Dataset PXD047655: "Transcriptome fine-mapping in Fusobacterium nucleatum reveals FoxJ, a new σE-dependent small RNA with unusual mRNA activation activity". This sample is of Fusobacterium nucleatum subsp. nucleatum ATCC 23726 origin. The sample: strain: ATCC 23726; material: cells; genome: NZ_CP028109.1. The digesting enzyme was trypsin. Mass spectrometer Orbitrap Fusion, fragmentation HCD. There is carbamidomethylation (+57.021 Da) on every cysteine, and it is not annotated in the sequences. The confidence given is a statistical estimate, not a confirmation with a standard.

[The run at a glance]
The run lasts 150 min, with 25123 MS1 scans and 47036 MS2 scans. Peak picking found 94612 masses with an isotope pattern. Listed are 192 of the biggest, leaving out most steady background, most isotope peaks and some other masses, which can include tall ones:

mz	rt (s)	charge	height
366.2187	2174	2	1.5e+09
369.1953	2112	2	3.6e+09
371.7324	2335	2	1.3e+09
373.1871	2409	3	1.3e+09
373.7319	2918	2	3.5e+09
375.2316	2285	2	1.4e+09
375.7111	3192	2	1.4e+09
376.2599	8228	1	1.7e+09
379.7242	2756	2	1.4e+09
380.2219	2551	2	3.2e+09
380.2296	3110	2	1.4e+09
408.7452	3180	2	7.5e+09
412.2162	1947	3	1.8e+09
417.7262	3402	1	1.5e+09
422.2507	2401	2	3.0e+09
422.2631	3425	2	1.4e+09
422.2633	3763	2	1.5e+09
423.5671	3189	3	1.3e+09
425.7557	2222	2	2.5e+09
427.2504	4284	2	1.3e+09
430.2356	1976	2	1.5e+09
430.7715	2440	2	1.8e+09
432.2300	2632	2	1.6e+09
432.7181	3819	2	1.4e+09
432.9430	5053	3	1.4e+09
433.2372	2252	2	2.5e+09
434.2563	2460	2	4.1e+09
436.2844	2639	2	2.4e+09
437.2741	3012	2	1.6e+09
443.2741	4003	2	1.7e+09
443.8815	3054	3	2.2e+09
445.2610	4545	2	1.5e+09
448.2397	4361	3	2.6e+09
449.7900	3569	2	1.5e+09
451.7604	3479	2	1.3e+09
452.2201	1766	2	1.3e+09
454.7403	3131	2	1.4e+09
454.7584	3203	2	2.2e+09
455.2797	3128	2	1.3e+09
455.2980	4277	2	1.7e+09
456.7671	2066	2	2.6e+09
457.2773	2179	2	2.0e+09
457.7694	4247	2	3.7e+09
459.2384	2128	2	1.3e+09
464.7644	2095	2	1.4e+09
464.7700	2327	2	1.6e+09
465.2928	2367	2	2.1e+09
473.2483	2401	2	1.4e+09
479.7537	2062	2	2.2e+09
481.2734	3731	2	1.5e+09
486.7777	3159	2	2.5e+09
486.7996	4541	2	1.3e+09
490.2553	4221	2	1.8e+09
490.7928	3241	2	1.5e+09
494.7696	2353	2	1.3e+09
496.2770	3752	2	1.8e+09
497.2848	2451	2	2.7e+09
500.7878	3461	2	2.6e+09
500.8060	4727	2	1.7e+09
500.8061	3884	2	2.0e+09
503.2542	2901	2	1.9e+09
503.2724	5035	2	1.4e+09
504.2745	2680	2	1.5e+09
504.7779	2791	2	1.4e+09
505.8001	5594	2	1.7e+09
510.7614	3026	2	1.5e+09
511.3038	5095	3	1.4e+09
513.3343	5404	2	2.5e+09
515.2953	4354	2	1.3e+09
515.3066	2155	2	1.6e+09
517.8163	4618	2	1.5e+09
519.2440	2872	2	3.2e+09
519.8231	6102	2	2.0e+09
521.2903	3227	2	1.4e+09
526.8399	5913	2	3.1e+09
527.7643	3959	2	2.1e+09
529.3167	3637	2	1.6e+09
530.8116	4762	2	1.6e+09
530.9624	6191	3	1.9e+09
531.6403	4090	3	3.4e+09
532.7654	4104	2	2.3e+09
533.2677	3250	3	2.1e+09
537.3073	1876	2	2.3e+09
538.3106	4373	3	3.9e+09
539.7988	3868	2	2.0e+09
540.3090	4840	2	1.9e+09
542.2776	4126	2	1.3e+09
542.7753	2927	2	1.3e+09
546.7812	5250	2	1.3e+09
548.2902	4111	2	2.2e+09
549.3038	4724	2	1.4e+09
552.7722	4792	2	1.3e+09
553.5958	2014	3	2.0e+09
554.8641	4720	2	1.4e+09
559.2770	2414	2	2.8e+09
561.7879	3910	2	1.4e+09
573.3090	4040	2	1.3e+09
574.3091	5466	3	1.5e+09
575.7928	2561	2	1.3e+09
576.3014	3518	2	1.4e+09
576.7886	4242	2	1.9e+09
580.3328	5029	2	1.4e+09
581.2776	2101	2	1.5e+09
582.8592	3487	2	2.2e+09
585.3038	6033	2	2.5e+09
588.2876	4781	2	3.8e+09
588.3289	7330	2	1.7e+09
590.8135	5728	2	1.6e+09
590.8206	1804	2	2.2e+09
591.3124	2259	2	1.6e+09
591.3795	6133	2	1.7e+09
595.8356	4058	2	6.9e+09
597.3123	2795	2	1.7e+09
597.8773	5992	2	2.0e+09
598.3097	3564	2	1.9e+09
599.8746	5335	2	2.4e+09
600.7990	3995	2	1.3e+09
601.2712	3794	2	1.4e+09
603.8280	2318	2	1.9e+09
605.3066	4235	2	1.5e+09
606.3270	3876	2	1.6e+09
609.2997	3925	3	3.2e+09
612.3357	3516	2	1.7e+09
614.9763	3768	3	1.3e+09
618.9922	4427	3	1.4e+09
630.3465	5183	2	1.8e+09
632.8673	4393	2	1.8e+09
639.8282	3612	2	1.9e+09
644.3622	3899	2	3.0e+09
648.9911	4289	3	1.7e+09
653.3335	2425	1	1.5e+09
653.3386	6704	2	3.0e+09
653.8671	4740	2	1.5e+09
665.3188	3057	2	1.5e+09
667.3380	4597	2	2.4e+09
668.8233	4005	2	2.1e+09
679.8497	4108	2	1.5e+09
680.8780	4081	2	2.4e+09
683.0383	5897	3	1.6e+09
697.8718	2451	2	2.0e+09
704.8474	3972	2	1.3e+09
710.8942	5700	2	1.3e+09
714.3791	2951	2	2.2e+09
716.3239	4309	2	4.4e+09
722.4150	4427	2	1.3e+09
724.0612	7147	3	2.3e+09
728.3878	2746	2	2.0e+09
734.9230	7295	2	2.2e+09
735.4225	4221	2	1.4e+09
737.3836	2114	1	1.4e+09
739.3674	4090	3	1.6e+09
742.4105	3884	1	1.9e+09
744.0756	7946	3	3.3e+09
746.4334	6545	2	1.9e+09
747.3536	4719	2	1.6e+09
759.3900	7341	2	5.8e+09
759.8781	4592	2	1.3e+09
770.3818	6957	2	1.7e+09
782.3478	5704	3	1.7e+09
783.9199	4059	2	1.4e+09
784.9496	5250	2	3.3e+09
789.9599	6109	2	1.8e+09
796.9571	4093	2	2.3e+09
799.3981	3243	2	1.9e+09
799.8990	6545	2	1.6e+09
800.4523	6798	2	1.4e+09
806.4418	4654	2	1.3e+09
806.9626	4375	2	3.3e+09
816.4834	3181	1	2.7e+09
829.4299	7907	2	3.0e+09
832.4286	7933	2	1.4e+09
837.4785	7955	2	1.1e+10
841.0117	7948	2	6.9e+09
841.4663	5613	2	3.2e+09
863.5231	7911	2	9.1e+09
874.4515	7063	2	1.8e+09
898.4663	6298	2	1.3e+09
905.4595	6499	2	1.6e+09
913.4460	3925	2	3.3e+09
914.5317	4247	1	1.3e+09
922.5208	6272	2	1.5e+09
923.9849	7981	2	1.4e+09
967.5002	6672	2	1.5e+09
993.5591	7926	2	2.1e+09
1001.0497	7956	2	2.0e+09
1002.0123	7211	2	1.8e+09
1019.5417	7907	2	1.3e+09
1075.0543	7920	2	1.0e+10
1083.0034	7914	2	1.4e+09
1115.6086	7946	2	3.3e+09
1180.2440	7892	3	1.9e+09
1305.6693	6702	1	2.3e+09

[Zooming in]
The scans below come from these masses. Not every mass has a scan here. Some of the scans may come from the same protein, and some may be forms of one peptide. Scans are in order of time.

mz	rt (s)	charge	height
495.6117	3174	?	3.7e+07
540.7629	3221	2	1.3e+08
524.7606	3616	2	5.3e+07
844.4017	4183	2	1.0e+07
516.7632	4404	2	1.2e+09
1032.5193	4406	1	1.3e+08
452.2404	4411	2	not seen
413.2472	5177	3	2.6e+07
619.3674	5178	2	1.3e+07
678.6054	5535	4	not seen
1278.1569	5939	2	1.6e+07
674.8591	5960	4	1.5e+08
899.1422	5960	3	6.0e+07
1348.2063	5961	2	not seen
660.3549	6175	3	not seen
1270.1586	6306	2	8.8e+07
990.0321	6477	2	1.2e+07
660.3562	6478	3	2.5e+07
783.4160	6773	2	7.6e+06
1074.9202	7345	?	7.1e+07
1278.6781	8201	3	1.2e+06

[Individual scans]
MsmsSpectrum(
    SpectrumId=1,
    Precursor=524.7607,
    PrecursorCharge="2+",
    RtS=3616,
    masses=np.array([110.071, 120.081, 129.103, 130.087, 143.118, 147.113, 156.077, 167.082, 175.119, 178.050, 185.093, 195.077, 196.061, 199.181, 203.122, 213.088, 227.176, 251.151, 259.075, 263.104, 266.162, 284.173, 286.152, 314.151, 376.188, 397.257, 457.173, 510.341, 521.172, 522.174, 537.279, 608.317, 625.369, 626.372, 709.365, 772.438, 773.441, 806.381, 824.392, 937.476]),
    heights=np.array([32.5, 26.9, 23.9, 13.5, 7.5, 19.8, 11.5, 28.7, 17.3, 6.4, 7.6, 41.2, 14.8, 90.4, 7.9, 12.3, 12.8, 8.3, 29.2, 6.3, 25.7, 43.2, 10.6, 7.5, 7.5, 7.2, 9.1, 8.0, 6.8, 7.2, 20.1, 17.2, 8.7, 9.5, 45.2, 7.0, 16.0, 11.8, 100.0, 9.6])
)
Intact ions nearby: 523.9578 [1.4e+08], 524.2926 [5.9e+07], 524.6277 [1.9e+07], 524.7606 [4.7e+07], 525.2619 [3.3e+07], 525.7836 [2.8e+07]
Top candidate: EM[+15.9949]FDLIHK (99%)
Source protein: Fructose-bisphosphate aldolase class 1 (fda, Q8RGH3)
Explained peaks:
110.071 → H immonium
120.081 → F immonium
129.103 → y1-18
130.087 → y1-17
147.113 → y1
213.088 → b2-64
259.075 → b2-18
266.162 → y2-18
284.173 → y2
376.188 → internal FDL
397.257 → y3
510.341 → y4
521.172 → b4-18
625.369 → y5
772.438 → y6

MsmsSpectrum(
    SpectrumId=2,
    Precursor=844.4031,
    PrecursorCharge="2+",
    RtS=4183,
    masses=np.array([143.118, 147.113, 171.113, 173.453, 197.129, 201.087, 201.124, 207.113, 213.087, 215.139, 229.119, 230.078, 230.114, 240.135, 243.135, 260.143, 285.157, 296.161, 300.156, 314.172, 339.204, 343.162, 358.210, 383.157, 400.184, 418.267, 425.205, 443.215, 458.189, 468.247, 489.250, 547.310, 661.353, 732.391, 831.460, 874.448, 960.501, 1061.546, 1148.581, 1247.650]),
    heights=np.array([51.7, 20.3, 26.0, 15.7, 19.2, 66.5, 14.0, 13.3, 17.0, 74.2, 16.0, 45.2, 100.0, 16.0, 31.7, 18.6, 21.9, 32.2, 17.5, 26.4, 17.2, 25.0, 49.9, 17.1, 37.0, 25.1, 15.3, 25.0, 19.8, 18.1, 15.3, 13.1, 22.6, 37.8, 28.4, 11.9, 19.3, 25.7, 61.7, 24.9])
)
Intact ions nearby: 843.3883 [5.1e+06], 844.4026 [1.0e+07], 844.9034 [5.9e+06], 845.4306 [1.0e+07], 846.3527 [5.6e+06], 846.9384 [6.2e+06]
Top candidate: GLNDLDADGVQTMKPN (90%)
Source protein: Fructose-bisphosphate aldolase class 1 (fda, Q8RGH3)
Explained peaks:
143.118 → a2
171.113 → b2
213.087 → y2-17
230.114 → y2
285.157 → b3
300.156 → internal LDA
343.162 → internal LND
358.210 → y3
383.157 → b4-17
400.184 → b4
458.189 → internal NDLD
489.250 → y4
874.448 → y8

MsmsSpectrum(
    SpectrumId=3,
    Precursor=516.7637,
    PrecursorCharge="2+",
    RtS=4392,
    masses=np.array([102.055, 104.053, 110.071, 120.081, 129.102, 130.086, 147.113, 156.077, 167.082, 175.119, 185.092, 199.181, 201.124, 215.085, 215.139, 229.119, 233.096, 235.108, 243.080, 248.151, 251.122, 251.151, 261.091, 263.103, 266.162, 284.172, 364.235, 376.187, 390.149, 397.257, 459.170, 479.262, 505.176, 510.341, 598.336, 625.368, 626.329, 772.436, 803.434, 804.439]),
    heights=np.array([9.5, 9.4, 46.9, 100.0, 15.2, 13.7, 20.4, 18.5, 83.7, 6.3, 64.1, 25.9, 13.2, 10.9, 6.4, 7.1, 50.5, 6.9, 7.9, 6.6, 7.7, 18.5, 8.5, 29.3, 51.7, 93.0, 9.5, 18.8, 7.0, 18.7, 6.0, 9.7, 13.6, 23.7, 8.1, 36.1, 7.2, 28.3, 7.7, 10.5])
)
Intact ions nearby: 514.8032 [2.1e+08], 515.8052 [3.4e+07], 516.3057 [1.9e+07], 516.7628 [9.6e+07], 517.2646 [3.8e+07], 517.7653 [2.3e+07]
Compared with scan 1, the neutral mass is about 15.99 Da lighter. The peaks in common include scan 1's y1, y2, y3, y4, y5 and y6.
Top candidate: EMFDLIHK (99%)
Source protein: Fructose-bisphosphate aldolase class 1 (fda, Q8RGH3)
Explained peaks:
102.055 → a1
104.053 → M immonium
110.071 → H immonium
120.081 → F immonium
129.102 → y1-18
130.086 → y1-17
147.113 → y1
201.124 → internal DL-28
229.119 → internal DL
233.096 → a2
235.108 → internal FD-28
243.080 → b2-18
251.151 → internal IH
261.091 → b2
263.103 → internal FD
266.162 → y2-18
284.172 → y2
364.235 → internal LIH
376.187 → internal FDL
390.149 → b3-18
397.257 → y3
479.262 → internal DLIH
505.176 → b4-18
510.341 → y4
625.368 → y5
772.436 → y6

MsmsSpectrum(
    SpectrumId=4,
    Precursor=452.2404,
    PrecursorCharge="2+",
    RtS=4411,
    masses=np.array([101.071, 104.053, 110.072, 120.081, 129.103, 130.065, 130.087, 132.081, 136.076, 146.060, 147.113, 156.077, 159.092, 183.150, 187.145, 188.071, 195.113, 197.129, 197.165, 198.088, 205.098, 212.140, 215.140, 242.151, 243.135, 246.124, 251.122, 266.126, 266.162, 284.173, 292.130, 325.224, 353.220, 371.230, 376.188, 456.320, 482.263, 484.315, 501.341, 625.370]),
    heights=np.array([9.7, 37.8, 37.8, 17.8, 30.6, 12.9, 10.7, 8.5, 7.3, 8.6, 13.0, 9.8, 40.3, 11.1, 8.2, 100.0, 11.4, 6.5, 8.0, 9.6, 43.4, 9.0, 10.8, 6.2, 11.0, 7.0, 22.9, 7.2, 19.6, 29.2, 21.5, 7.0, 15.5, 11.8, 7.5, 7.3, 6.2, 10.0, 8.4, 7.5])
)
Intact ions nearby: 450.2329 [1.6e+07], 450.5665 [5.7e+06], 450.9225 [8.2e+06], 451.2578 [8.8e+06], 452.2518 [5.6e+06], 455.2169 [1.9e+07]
Compared with scan 3, the neutral mass is about 129.05 Da lighter. Recurring here: that scan's y1, y2 and y5.
Top candidate: MFDLIHK (65%) / another sequence or form (35%)
Source protein: Fructose-bisphosphate aldolase class 1 (fda, Q8RGH3), if the peptide is right
Explained peaks:
104.053 → M immonium
110.072 → H immonium
120.081 → F immonium
129.103 → y1-18
130.087 → y1-17
147.113 → y1
251.122 → a2
266.162 → y2-18
284.173 → y2
376.188 → internal FDL
625.370 → y5

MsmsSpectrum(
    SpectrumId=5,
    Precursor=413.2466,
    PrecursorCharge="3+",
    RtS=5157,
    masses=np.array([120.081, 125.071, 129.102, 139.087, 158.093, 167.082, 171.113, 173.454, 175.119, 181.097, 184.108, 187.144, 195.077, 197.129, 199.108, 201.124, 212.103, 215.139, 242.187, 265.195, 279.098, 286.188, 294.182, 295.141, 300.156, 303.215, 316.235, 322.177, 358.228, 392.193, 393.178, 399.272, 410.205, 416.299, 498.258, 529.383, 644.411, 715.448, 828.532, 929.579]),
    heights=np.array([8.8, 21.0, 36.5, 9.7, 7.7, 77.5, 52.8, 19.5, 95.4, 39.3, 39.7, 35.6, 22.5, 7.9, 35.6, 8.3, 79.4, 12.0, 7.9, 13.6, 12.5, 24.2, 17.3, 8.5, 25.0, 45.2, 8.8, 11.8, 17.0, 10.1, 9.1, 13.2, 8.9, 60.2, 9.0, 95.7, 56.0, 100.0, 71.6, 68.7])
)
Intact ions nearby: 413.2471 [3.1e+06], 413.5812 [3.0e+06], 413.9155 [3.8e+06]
Top candidate: PNPTLADLLKR (99%)
Source protein: Fructose-bisphosphate aldolase class 1 (fda, Q8RGH3)
Explained peaks:
158.093 → y1-17
171.113 → internal PT-28
175.119 → y1
181.097 → internal PT-18
184.108 → a2
187.144 → internal TL-28
195.077 → b2-17
197.129 → internal TL-18
199.108 → internal PT
212.103 → b2
215.139 → internal TL
242.187 → internal LK
265.195 → y4(2+)
286.188 → y2-17
300.156 → internal LAD
303.215 → y2
358.228 → y6(2+)
392.193 → b4-18
393.178 → b4-17
399.272 → y3-17
410.205 → b4
416.299 → y3
498.258 → internal PTLAD
529.383 → y4
644.411 → y5
715.448 → y6
828.532 → y7
929.579 → y8

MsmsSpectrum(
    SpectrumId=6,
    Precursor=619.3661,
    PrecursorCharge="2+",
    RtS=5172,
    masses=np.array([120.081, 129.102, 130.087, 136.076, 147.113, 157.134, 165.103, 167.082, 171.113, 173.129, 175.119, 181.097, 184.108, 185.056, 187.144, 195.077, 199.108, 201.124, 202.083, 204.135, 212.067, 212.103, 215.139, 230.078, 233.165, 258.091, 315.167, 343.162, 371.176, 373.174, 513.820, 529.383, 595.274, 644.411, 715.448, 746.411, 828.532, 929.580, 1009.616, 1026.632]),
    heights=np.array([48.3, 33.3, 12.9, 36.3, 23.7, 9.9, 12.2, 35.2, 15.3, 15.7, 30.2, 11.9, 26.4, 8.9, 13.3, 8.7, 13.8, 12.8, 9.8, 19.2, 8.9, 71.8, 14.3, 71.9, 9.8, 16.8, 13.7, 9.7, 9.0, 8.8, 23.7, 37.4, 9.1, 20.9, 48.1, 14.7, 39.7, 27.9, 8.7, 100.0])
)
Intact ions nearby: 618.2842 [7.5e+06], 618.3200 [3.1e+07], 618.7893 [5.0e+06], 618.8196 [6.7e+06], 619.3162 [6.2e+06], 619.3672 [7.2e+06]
The same neutral mass as scan 5, at another charge and at about the same time. Shared peaks include that scan's b2, y1, y4, y5, y6, y7 and y8.
Top candidate: PNPTLADLLKR (99%)
Source protein: Fructose-bisphosphate aldolase class 1 (fda, Q8RGH3)
Explained peaks:
171.113 → internal PT-28
175.119 → y1
181.097 → internal PT-18
184.108 → a2
187.144 → internal TL-28
195.077 → b2-17
199.108 → internal PT
212.103 → b2
215.139 → internal TL
513.820 → y9(2+)
529.383 → y4
644.411 → y5
715.448 → y6
828.532 → y7
929.580 → y8
1009.616 → y9-17
1026.632 → y9

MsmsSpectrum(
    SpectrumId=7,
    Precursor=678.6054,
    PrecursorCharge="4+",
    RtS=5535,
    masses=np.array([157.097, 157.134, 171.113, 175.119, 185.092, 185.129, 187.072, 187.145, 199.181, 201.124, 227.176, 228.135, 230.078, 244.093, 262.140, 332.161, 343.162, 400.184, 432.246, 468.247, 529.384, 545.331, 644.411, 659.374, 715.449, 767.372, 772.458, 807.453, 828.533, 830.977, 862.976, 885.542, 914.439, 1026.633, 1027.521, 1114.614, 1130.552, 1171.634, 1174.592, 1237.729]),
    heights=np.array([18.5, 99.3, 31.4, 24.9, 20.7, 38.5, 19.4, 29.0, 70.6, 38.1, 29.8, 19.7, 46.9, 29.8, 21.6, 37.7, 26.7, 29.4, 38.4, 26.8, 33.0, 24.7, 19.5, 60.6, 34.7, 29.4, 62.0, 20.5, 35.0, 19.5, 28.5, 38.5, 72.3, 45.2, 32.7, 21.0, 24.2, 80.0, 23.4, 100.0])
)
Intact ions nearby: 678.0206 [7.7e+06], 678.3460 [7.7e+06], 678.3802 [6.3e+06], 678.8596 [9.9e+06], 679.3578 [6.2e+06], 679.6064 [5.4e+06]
Against scan 5, this peptide measures about 1473.67 Da heavier. Recurring here: that scan's y1, y4, y5, y6 and y7.
Top candidate: GLNDLDADGVQTM[+15.9949]KPNPTLADLLKR (90%)
Source protein: Fructose-bisphosphate aldolase class 1 (fda, Q8RGH3)
Explained peaks:
171.113 → b2
175.119 → y1
244.093 → internal ADG
343.162 → internal LND
400.184 → b4
529.384 → y4
644.411 → y5
715.449 → y6
807.453 → y14(2+)
828.533 → y7
862.976 → y15-17(2+)
1026.633 → y9
1237.729 → y11

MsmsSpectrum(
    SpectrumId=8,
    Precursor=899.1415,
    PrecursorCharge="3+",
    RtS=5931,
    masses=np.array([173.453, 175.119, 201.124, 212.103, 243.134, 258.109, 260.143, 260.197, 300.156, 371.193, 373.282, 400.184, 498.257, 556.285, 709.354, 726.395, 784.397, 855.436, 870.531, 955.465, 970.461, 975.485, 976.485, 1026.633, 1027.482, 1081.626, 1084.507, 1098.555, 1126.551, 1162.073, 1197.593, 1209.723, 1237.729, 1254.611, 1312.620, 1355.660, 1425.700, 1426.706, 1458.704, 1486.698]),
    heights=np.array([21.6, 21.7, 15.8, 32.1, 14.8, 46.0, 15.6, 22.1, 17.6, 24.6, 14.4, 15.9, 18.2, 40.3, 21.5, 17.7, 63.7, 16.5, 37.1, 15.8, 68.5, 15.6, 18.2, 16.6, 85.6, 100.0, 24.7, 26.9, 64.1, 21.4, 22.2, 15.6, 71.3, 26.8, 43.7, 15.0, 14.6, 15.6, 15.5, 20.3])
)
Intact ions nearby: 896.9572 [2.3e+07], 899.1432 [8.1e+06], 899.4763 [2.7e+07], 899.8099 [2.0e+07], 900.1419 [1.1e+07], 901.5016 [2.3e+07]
Compared with scan 7, this peptide measures about 15.99 Da lighter. Recurring here: that scan's b4, y1, y9 and y11.
Top candidate: GLNDLDADGVQTMKPNPTLADLLKR (60%) / another sequence or form (40%)
Source protein: Fructose-bisphosphate aldolase class 1 (fda, Q8RGH3), if the peptide is right
Explained peaks:
175.119 → y1
400.184 → b4
1026.633 → y9
1237.729 → y11
1458.704 → b14

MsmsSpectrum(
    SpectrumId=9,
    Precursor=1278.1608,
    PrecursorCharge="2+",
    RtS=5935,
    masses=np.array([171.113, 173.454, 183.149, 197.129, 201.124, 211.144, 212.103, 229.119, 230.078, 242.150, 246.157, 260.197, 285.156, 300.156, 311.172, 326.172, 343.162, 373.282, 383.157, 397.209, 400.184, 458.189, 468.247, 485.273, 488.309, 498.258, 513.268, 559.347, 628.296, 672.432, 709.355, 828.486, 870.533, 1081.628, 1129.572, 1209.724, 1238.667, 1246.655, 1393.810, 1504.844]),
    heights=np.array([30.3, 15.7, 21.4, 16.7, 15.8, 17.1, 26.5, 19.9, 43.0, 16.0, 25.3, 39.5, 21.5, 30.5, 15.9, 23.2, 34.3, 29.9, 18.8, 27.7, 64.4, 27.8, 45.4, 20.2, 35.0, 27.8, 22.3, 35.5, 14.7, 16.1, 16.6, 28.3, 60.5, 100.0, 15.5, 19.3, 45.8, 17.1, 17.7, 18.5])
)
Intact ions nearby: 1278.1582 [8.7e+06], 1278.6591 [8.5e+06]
Relative to scan 7, this peptide measures about 156.09 Da lighter. Recurring here: that scan's b2 and b4. Shifted by that mass: that scan's y7 to 672.432 (y6 here), y9 to 870.533 (y8 here), y11 to 1081.628 (y10 here).
Top candidate: GLNDLDADGVQTM[+15.9949]KPNPTLADLLK (99%)
Source protein: Fructose-bisphosphate aldolase class 1 (fda, Q8RGH3)
Explained peaks:
171.113 → b2
201.124 → internal DL-28
212.103 → internal PN
229.119 → internal DL
230.078 → internal ND
260.197 → y2
285.156 → b3
300.156 → internal LDA
343.162 → internal LND
373.282 → y3
383.157 → b4-17
400.184 → b4
458.189 → internal NDLD
485.273 → a5
488.309 → y4
498.258 → internal PTLAD
513.268 → b5
559.347 → y5
628.296 → b6
672.432 → y6
870.533 → y8
1081.628 → y10
1209.724 → y11
1393.810 → y13-64

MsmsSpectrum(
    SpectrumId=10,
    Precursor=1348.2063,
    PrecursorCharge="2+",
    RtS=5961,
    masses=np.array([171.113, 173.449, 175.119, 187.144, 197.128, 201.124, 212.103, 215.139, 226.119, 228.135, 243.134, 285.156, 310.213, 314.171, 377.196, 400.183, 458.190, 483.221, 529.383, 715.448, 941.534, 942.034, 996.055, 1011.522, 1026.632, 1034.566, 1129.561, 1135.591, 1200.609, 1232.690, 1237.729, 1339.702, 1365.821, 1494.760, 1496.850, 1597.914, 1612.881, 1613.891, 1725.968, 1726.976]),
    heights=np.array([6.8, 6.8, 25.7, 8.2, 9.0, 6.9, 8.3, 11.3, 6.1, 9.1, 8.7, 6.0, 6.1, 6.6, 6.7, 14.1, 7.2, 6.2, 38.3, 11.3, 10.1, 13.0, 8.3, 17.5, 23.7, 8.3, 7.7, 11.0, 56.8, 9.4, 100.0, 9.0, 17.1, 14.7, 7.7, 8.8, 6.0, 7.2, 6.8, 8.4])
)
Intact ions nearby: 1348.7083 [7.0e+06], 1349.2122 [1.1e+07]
Against scan 7, this peptide measures about 15.99 Da lighter. The peaks in common include scan 7's b2, b4, y1, y4, y6, y9 and y11.
Top candidate: GLNDLDADGVQTMKPNPTLADLLKR (99%)
Source protein: Fructose-bisphosphate aldolase class 1 (fda, Q8RGH3)
Explained peaks:
171.113 → b2
175.119 → y1
187.144 → internal TL-28
197.128 → internal TL-18
212.103 → internal PN
215.139 → internal TL
228.135 → internal LN
285.156 → b3
400.183 → b4
458.190 → internal NDLD
529.383 → y4
715.448 → y6
941.534 → y17(2+)
942.034 → y17(2+)+i
1026.632 → y9
1034.566 → y19(2+)
1237.729 → y11
1339.702 → parent-17(2+)
1365.821 → y12
1597.914 → y14
1725.968 → y15
1726.976 → y15+i

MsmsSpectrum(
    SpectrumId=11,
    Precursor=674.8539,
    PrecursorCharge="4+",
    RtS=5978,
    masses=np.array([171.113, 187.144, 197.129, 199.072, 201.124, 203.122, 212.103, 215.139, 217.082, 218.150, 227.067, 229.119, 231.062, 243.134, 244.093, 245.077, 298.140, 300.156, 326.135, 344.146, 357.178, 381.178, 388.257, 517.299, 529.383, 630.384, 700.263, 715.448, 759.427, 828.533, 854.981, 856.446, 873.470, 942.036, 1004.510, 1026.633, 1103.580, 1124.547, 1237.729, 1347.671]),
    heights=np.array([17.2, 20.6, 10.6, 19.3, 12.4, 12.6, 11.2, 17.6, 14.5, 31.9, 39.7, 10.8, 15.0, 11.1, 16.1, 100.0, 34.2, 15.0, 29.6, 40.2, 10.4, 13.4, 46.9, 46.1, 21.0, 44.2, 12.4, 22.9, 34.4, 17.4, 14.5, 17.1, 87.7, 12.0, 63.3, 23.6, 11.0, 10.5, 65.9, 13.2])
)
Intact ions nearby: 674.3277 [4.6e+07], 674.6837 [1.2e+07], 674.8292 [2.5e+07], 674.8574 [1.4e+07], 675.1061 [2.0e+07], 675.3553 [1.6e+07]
Top candidate: GLN[+0.9840]DLDADGVQTMKPNPTLADLLKR (45%) / GLNDLDADGVQ[+0.9840]TMKPNPTLADLLKR (40%) / another sequence or form (15%)
Source protein: Fructose-bisphosphate aldolase class 1 (fda, Q8RGH3)
Explained peaks (best match):
171.113 → b2
529.383 → y4
715.448 → y6
828.533 → y7
854.981 → y15-17(2+)
1026.633 → y9
1237.729 → y11

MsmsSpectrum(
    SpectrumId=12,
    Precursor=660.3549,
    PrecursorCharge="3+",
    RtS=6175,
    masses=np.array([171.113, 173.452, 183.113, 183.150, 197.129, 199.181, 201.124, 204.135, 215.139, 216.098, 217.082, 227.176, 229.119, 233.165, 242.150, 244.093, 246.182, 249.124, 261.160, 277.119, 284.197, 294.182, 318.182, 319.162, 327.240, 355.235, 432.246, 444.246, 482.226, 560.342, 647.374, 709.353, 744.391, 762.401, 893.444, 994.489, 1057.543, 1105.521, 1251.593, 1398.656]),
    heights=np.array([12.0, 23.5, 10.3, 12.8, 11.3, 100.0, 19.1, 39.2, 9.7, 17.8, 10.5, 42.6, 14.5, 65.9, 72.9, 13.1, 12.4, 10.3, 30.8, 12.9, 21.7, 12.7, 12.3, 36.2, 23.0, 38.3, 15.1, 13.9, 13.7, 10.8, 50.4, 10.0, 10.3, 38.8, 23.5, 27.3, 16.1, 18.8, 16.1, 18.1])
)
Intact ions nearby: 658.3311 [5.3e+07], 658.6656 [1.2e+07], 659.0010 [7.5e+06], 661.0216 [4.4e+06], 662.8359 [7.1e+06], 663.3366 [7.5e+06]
Top candidate: ILGAILFEQTMDSKIDGK (99%)
Source protein: Fructose-bisphosphate aldolase class 1 (fda, Q8RGH3)
Explained peaks:
171.113 → internal LG
199.181 → a2
201.124 → internal ID-28
204.135 → y2
227.176 → b2
229.119 → internal ID
233.165 → internal LF-28
242.150 → internal LGA
249.124 → internal FE-28
261.160 → internal LF
277.119 → internal FE
284.197 → b3
319.162 → y3
327.240 → a4
355.235 → b4
432.246 → y4
444.246 → internal DSKI
560.342 → y5
647.374 → y6
744.391 → y7-18
762.401 → y7
893.444 → y8
994.489 → y9
1105.521 → y10-17
1251.593 → y11
1398.656 → y12

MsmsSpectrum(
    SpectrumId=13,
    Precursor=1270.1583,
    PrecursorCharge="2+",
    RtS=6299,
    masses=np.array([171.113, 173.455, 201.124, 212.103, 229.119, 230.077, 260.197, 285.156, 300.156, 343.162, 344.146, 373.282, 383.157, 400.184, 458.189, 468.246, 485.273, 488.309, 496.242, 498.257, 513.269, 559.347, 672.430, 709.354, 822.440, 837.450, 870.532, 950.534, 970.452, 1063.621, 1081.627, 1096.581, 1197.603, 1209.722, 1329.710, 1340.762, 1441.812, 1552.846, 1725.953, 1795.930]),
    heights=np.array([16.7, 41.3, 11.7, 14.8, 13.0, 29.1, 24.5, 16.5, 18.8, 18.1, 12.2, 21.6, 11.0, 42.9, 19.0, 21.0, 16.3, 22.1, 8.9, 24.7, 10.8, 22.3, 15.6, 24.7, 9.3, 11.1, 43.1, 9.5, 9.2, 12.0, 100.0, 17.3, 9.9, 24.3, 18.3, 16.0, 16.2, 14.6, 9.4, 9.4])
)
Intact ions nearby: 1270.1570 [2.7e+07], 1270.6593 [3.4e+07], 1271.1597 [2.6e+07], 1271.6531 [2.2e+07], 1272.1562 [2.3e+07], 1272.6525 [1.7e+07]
Against scan 9, this peptide measures about 16.01 Da lighter. The peaks in common include that scan's y2, y3, y4, y5, y6, y8, y10 and y11.
Top candidate: GLNDLDADGVQTMKPNPTLADLLK (99%)
Source protein: Fructose-bisphosphate aldolase class 1 (fda, Q8RGH3)
Explained peaks:
171.113 → b2
201.124 → internal DL-28
212.103 → internal PN
229.119 → internal DL
230.077 → internal ND
260.197 → y2
285.156 → b3
300.156 → internal LDA
343.162 → internal LND
344.146 → internal DLD
373.282 → y3
383.157 → b4-17
400.184 → b4
458.189 → internal NDLD
485.273 → a5
488.309 → y4
496.242 → b5-17
498.257 → internal PTLAD
513.269 → b5
559.347 → y5
672.430 → y6
870.532 → y8
970.452 → b10
1063.621 → y10-18
1081.627 → y10
1209.722 → y11
1340.762 → y12
1441.812 → y13
1552.846 → y14-17
1725.953 → y16

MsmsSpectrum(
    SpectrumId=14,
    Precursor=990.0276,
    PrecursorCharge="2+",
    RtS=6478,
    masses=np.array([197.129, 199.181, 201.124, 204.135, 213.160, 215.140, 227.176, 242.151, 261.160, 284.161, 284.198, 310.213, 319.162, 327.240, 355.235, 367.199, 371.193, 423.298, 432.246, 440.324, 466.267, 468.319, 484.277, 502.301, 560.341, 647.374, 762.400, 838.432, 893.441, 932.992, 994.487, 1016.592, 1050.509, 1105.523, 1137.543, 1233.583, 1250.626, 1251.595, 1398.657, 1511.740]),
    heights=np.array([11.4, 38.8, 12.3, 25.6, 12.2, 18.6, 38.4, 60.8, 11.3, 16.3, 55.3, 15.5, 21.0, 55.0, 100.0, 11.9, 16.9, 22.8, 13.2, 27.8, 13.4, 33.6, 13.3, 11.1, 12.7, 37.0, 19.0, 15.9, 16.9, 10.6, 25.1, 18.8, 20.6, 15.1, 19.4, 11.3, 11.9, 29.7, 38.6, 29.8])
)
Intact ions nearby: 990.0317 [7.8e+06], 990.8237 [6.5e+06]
The same neutral mass as scan 12, at another charge, but 5 min later. Shared peaks include that scan's y4, y5, y6, y7, y8, y9, y11 and y12.
Top candidate: ILGAILFEQTMDSKIDGK (99%)
Source protein: Fructose-bisphosphate aldolase class 1 (fda, Q8RGH3)
Explained peaks:
199.181 → a2
204.135 → y2
227.176 → b2
242.151 → internal LGA
261.160 → internal LF
284.198 → b3
319.162 → y3
327.240 → a4
355.235 → b4
432.246 → y4
440.324 → a5
468.319 → b5
560.341 → y5
647.374 → y6
762.400 → y7
893.441 → y8
994.487 → y9
1105.523 → y10-17
1233.583 → y11-18
1251.595 → y11
1398.657 → y12
1511.740 → y13

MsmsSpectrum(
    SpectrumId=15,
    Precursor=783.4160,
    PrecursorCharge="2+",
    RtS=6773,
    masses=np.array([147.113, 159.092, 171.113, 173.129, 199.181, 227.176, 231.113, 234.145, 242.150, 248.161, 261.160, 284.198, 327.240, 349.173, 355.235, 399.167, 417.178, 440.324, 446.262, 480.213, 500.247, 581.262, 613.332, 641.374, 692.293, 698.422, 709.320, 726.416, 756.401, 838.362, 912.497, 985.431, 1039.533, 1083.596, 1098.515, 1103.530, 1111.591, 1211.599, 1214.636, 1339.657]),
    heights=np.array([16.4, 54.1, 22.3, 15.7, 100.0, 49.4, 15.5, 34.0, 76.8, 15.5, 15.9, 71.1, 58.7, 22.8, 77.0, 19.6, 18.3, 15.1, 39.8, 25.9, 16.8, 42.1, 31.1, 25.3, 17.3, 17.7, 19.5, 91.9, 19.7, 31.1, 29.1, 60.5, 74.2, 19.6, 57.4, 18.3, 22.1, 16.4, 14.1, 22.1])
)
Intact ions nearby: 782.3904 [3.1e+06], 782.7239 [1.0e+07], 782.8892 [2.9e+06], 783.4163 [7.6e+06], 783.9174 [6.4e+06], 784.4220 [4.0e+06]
Against scan 14, this peptide measures about 413.22 Da lighter. The peaks in common include that scan's b2, b3 and b4. Moved by the same mass: scan 14's y5 to 147.113 (y1 here), y6 to 234.145 (y2 here), y7 to 349.173 (y3 here), y8 to 480.213 (y4 here), y9 to 581.262 (y5 here).
Top candidate: ILGAILFEQTMDSK (99%)
Source protein: Fructose-bisphosphate aldolase class 1 (fda, Q8RGH3)
Explained peaks:
147.113 → y1
171.113 → internal LG
199.181 → a2
227.176 → b2
234.145 → y2
242.150 → internal LGA
261.160 → internal LF
284.198 → b3
327.240 → a4
349.173 → y3
355.235 → b4
480.213 → y4
581.262 → y5
692.293 → y6-17
709.320 → y6
838.362 → y7
985.431 → y8
1098.515 → y9
1211.599 → y10
1339.657 → y12
Apparently also in the isolation window: RVDEILWQAMPWDVM[+15.9949]GGVAR (3+, m/z 782.39): b4 500.247, b5 613.332, b6 726.416, b7 912.497, y10 1103.530, b9 1111.591

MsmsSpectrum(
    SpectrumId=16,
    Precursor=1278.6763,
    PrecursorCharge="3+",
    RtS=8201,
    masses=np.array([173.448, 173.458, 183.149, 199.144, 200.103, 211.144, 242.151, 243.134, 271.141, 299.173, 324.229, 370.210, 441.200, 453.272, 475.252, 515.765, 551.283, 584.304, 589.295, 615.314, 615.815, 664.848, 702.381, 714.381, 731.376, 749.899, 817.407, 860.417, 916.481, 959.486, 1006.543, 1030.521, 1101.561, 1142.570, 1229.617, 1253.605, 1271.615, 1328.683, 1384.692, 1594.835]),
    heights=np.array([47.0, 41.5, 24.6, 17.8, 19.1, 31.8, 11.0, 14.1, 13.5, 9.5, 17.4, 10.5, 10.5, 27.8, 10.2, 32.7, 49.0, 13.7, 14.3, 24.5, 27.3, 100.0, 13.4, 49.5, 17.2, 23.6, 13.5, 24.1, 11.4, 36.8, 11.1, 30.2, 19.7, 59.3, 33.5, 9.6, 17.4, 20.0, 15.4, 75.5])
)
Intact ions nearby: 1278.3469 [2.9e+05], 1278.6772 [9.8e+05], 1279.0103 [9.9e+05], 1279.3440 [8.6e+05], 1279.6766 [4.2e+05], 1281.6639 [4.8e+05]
Top candidate: VVEQQFEVAAQVVAAGLIPIIEPEVDINNVDKVQC (90%)
Source protein: Fructose-bisphosphate aldolase class 1 (fda, Q8RGH3)
Explained peaks:
199.144 → b2
200.103 → internal AAG
242.151 → internal VAA
271.141 → internal AAQ
299.173 → internal AQV
324.229 → internal LIP
370.210 → internal VAAQ
441.200 → internal PEVD
453.272 → internal PIIE
584.304 → b5
731.376 → b6
860.417 → b7
959.486 → b8
1030.521 → b9
1101.561 → b10
1229.617 → b11
1328.683 → b12

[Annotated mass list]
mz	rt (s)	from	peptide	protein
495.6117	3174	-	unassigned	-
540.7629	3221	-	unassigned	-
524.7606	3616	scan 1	EM[+15.9949]FDLIHK	fda
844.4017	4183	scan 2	GLNDLDADGVQTMKPN	fda
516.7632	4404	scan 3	EMFDLIHK	fda
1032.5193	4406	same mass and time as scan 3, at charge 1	EMFDLIHK	fda
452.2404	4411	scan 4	MFDLIHK (uncertain)	fda, if the peptide is right
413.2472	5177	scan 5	PNPTLADLLKR	fda
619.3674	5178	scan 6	PNPTLADLLKR	fda
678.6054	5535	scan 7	GLNDLDADGVQTM[+15.9949]KPNPTLADLLKR	fda
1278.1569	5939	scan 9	GLNDLDADGVQTM[+15.9949]KPNPTLADLLK	fda
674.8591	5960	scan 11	GLN[+0.9840]DLDADGVQTMKPNPTLADLLKR (uncertain)	fda
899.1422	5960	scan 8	GLNDLDADGVQTMKPNPTLADLLKR (uncertain)	fda, if the peptide is right
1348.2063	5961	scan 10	GLNDLDADGVQTMKPNPTLADLLKR	fda
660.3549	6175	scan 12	ILGAILFEQTMDSKIDGK	fda
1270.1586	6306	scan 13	GLNDLDADGVQTMKPNPTLADLLK	fda
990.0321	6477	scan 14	ILGAILFEQTMDSKIDGK	fda
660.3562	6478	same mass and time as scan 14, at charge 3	ILGAILFEQTMDSKIDGK	fda
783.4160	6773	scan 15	ILGAILFEQTMDSK	fda
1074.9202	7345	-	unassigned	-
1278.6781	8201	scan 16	VVEQQFEVAAQVVAAGLIPIIEPEVDINNVDKVQC	fda

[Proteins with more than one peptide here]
- Scans 1, 2, 3, 5, 6, 7, 9, 10, 11, 12, 13, 14, 15 and 16: 8 peptides of Fructose-bisphosphate aldolase class 1 (fda, Q8RGH3). These scans cover residues 44-51, 67-84, 105-129 and 155-189 of its 295 residues. Scans 4 and 8 may belong here too.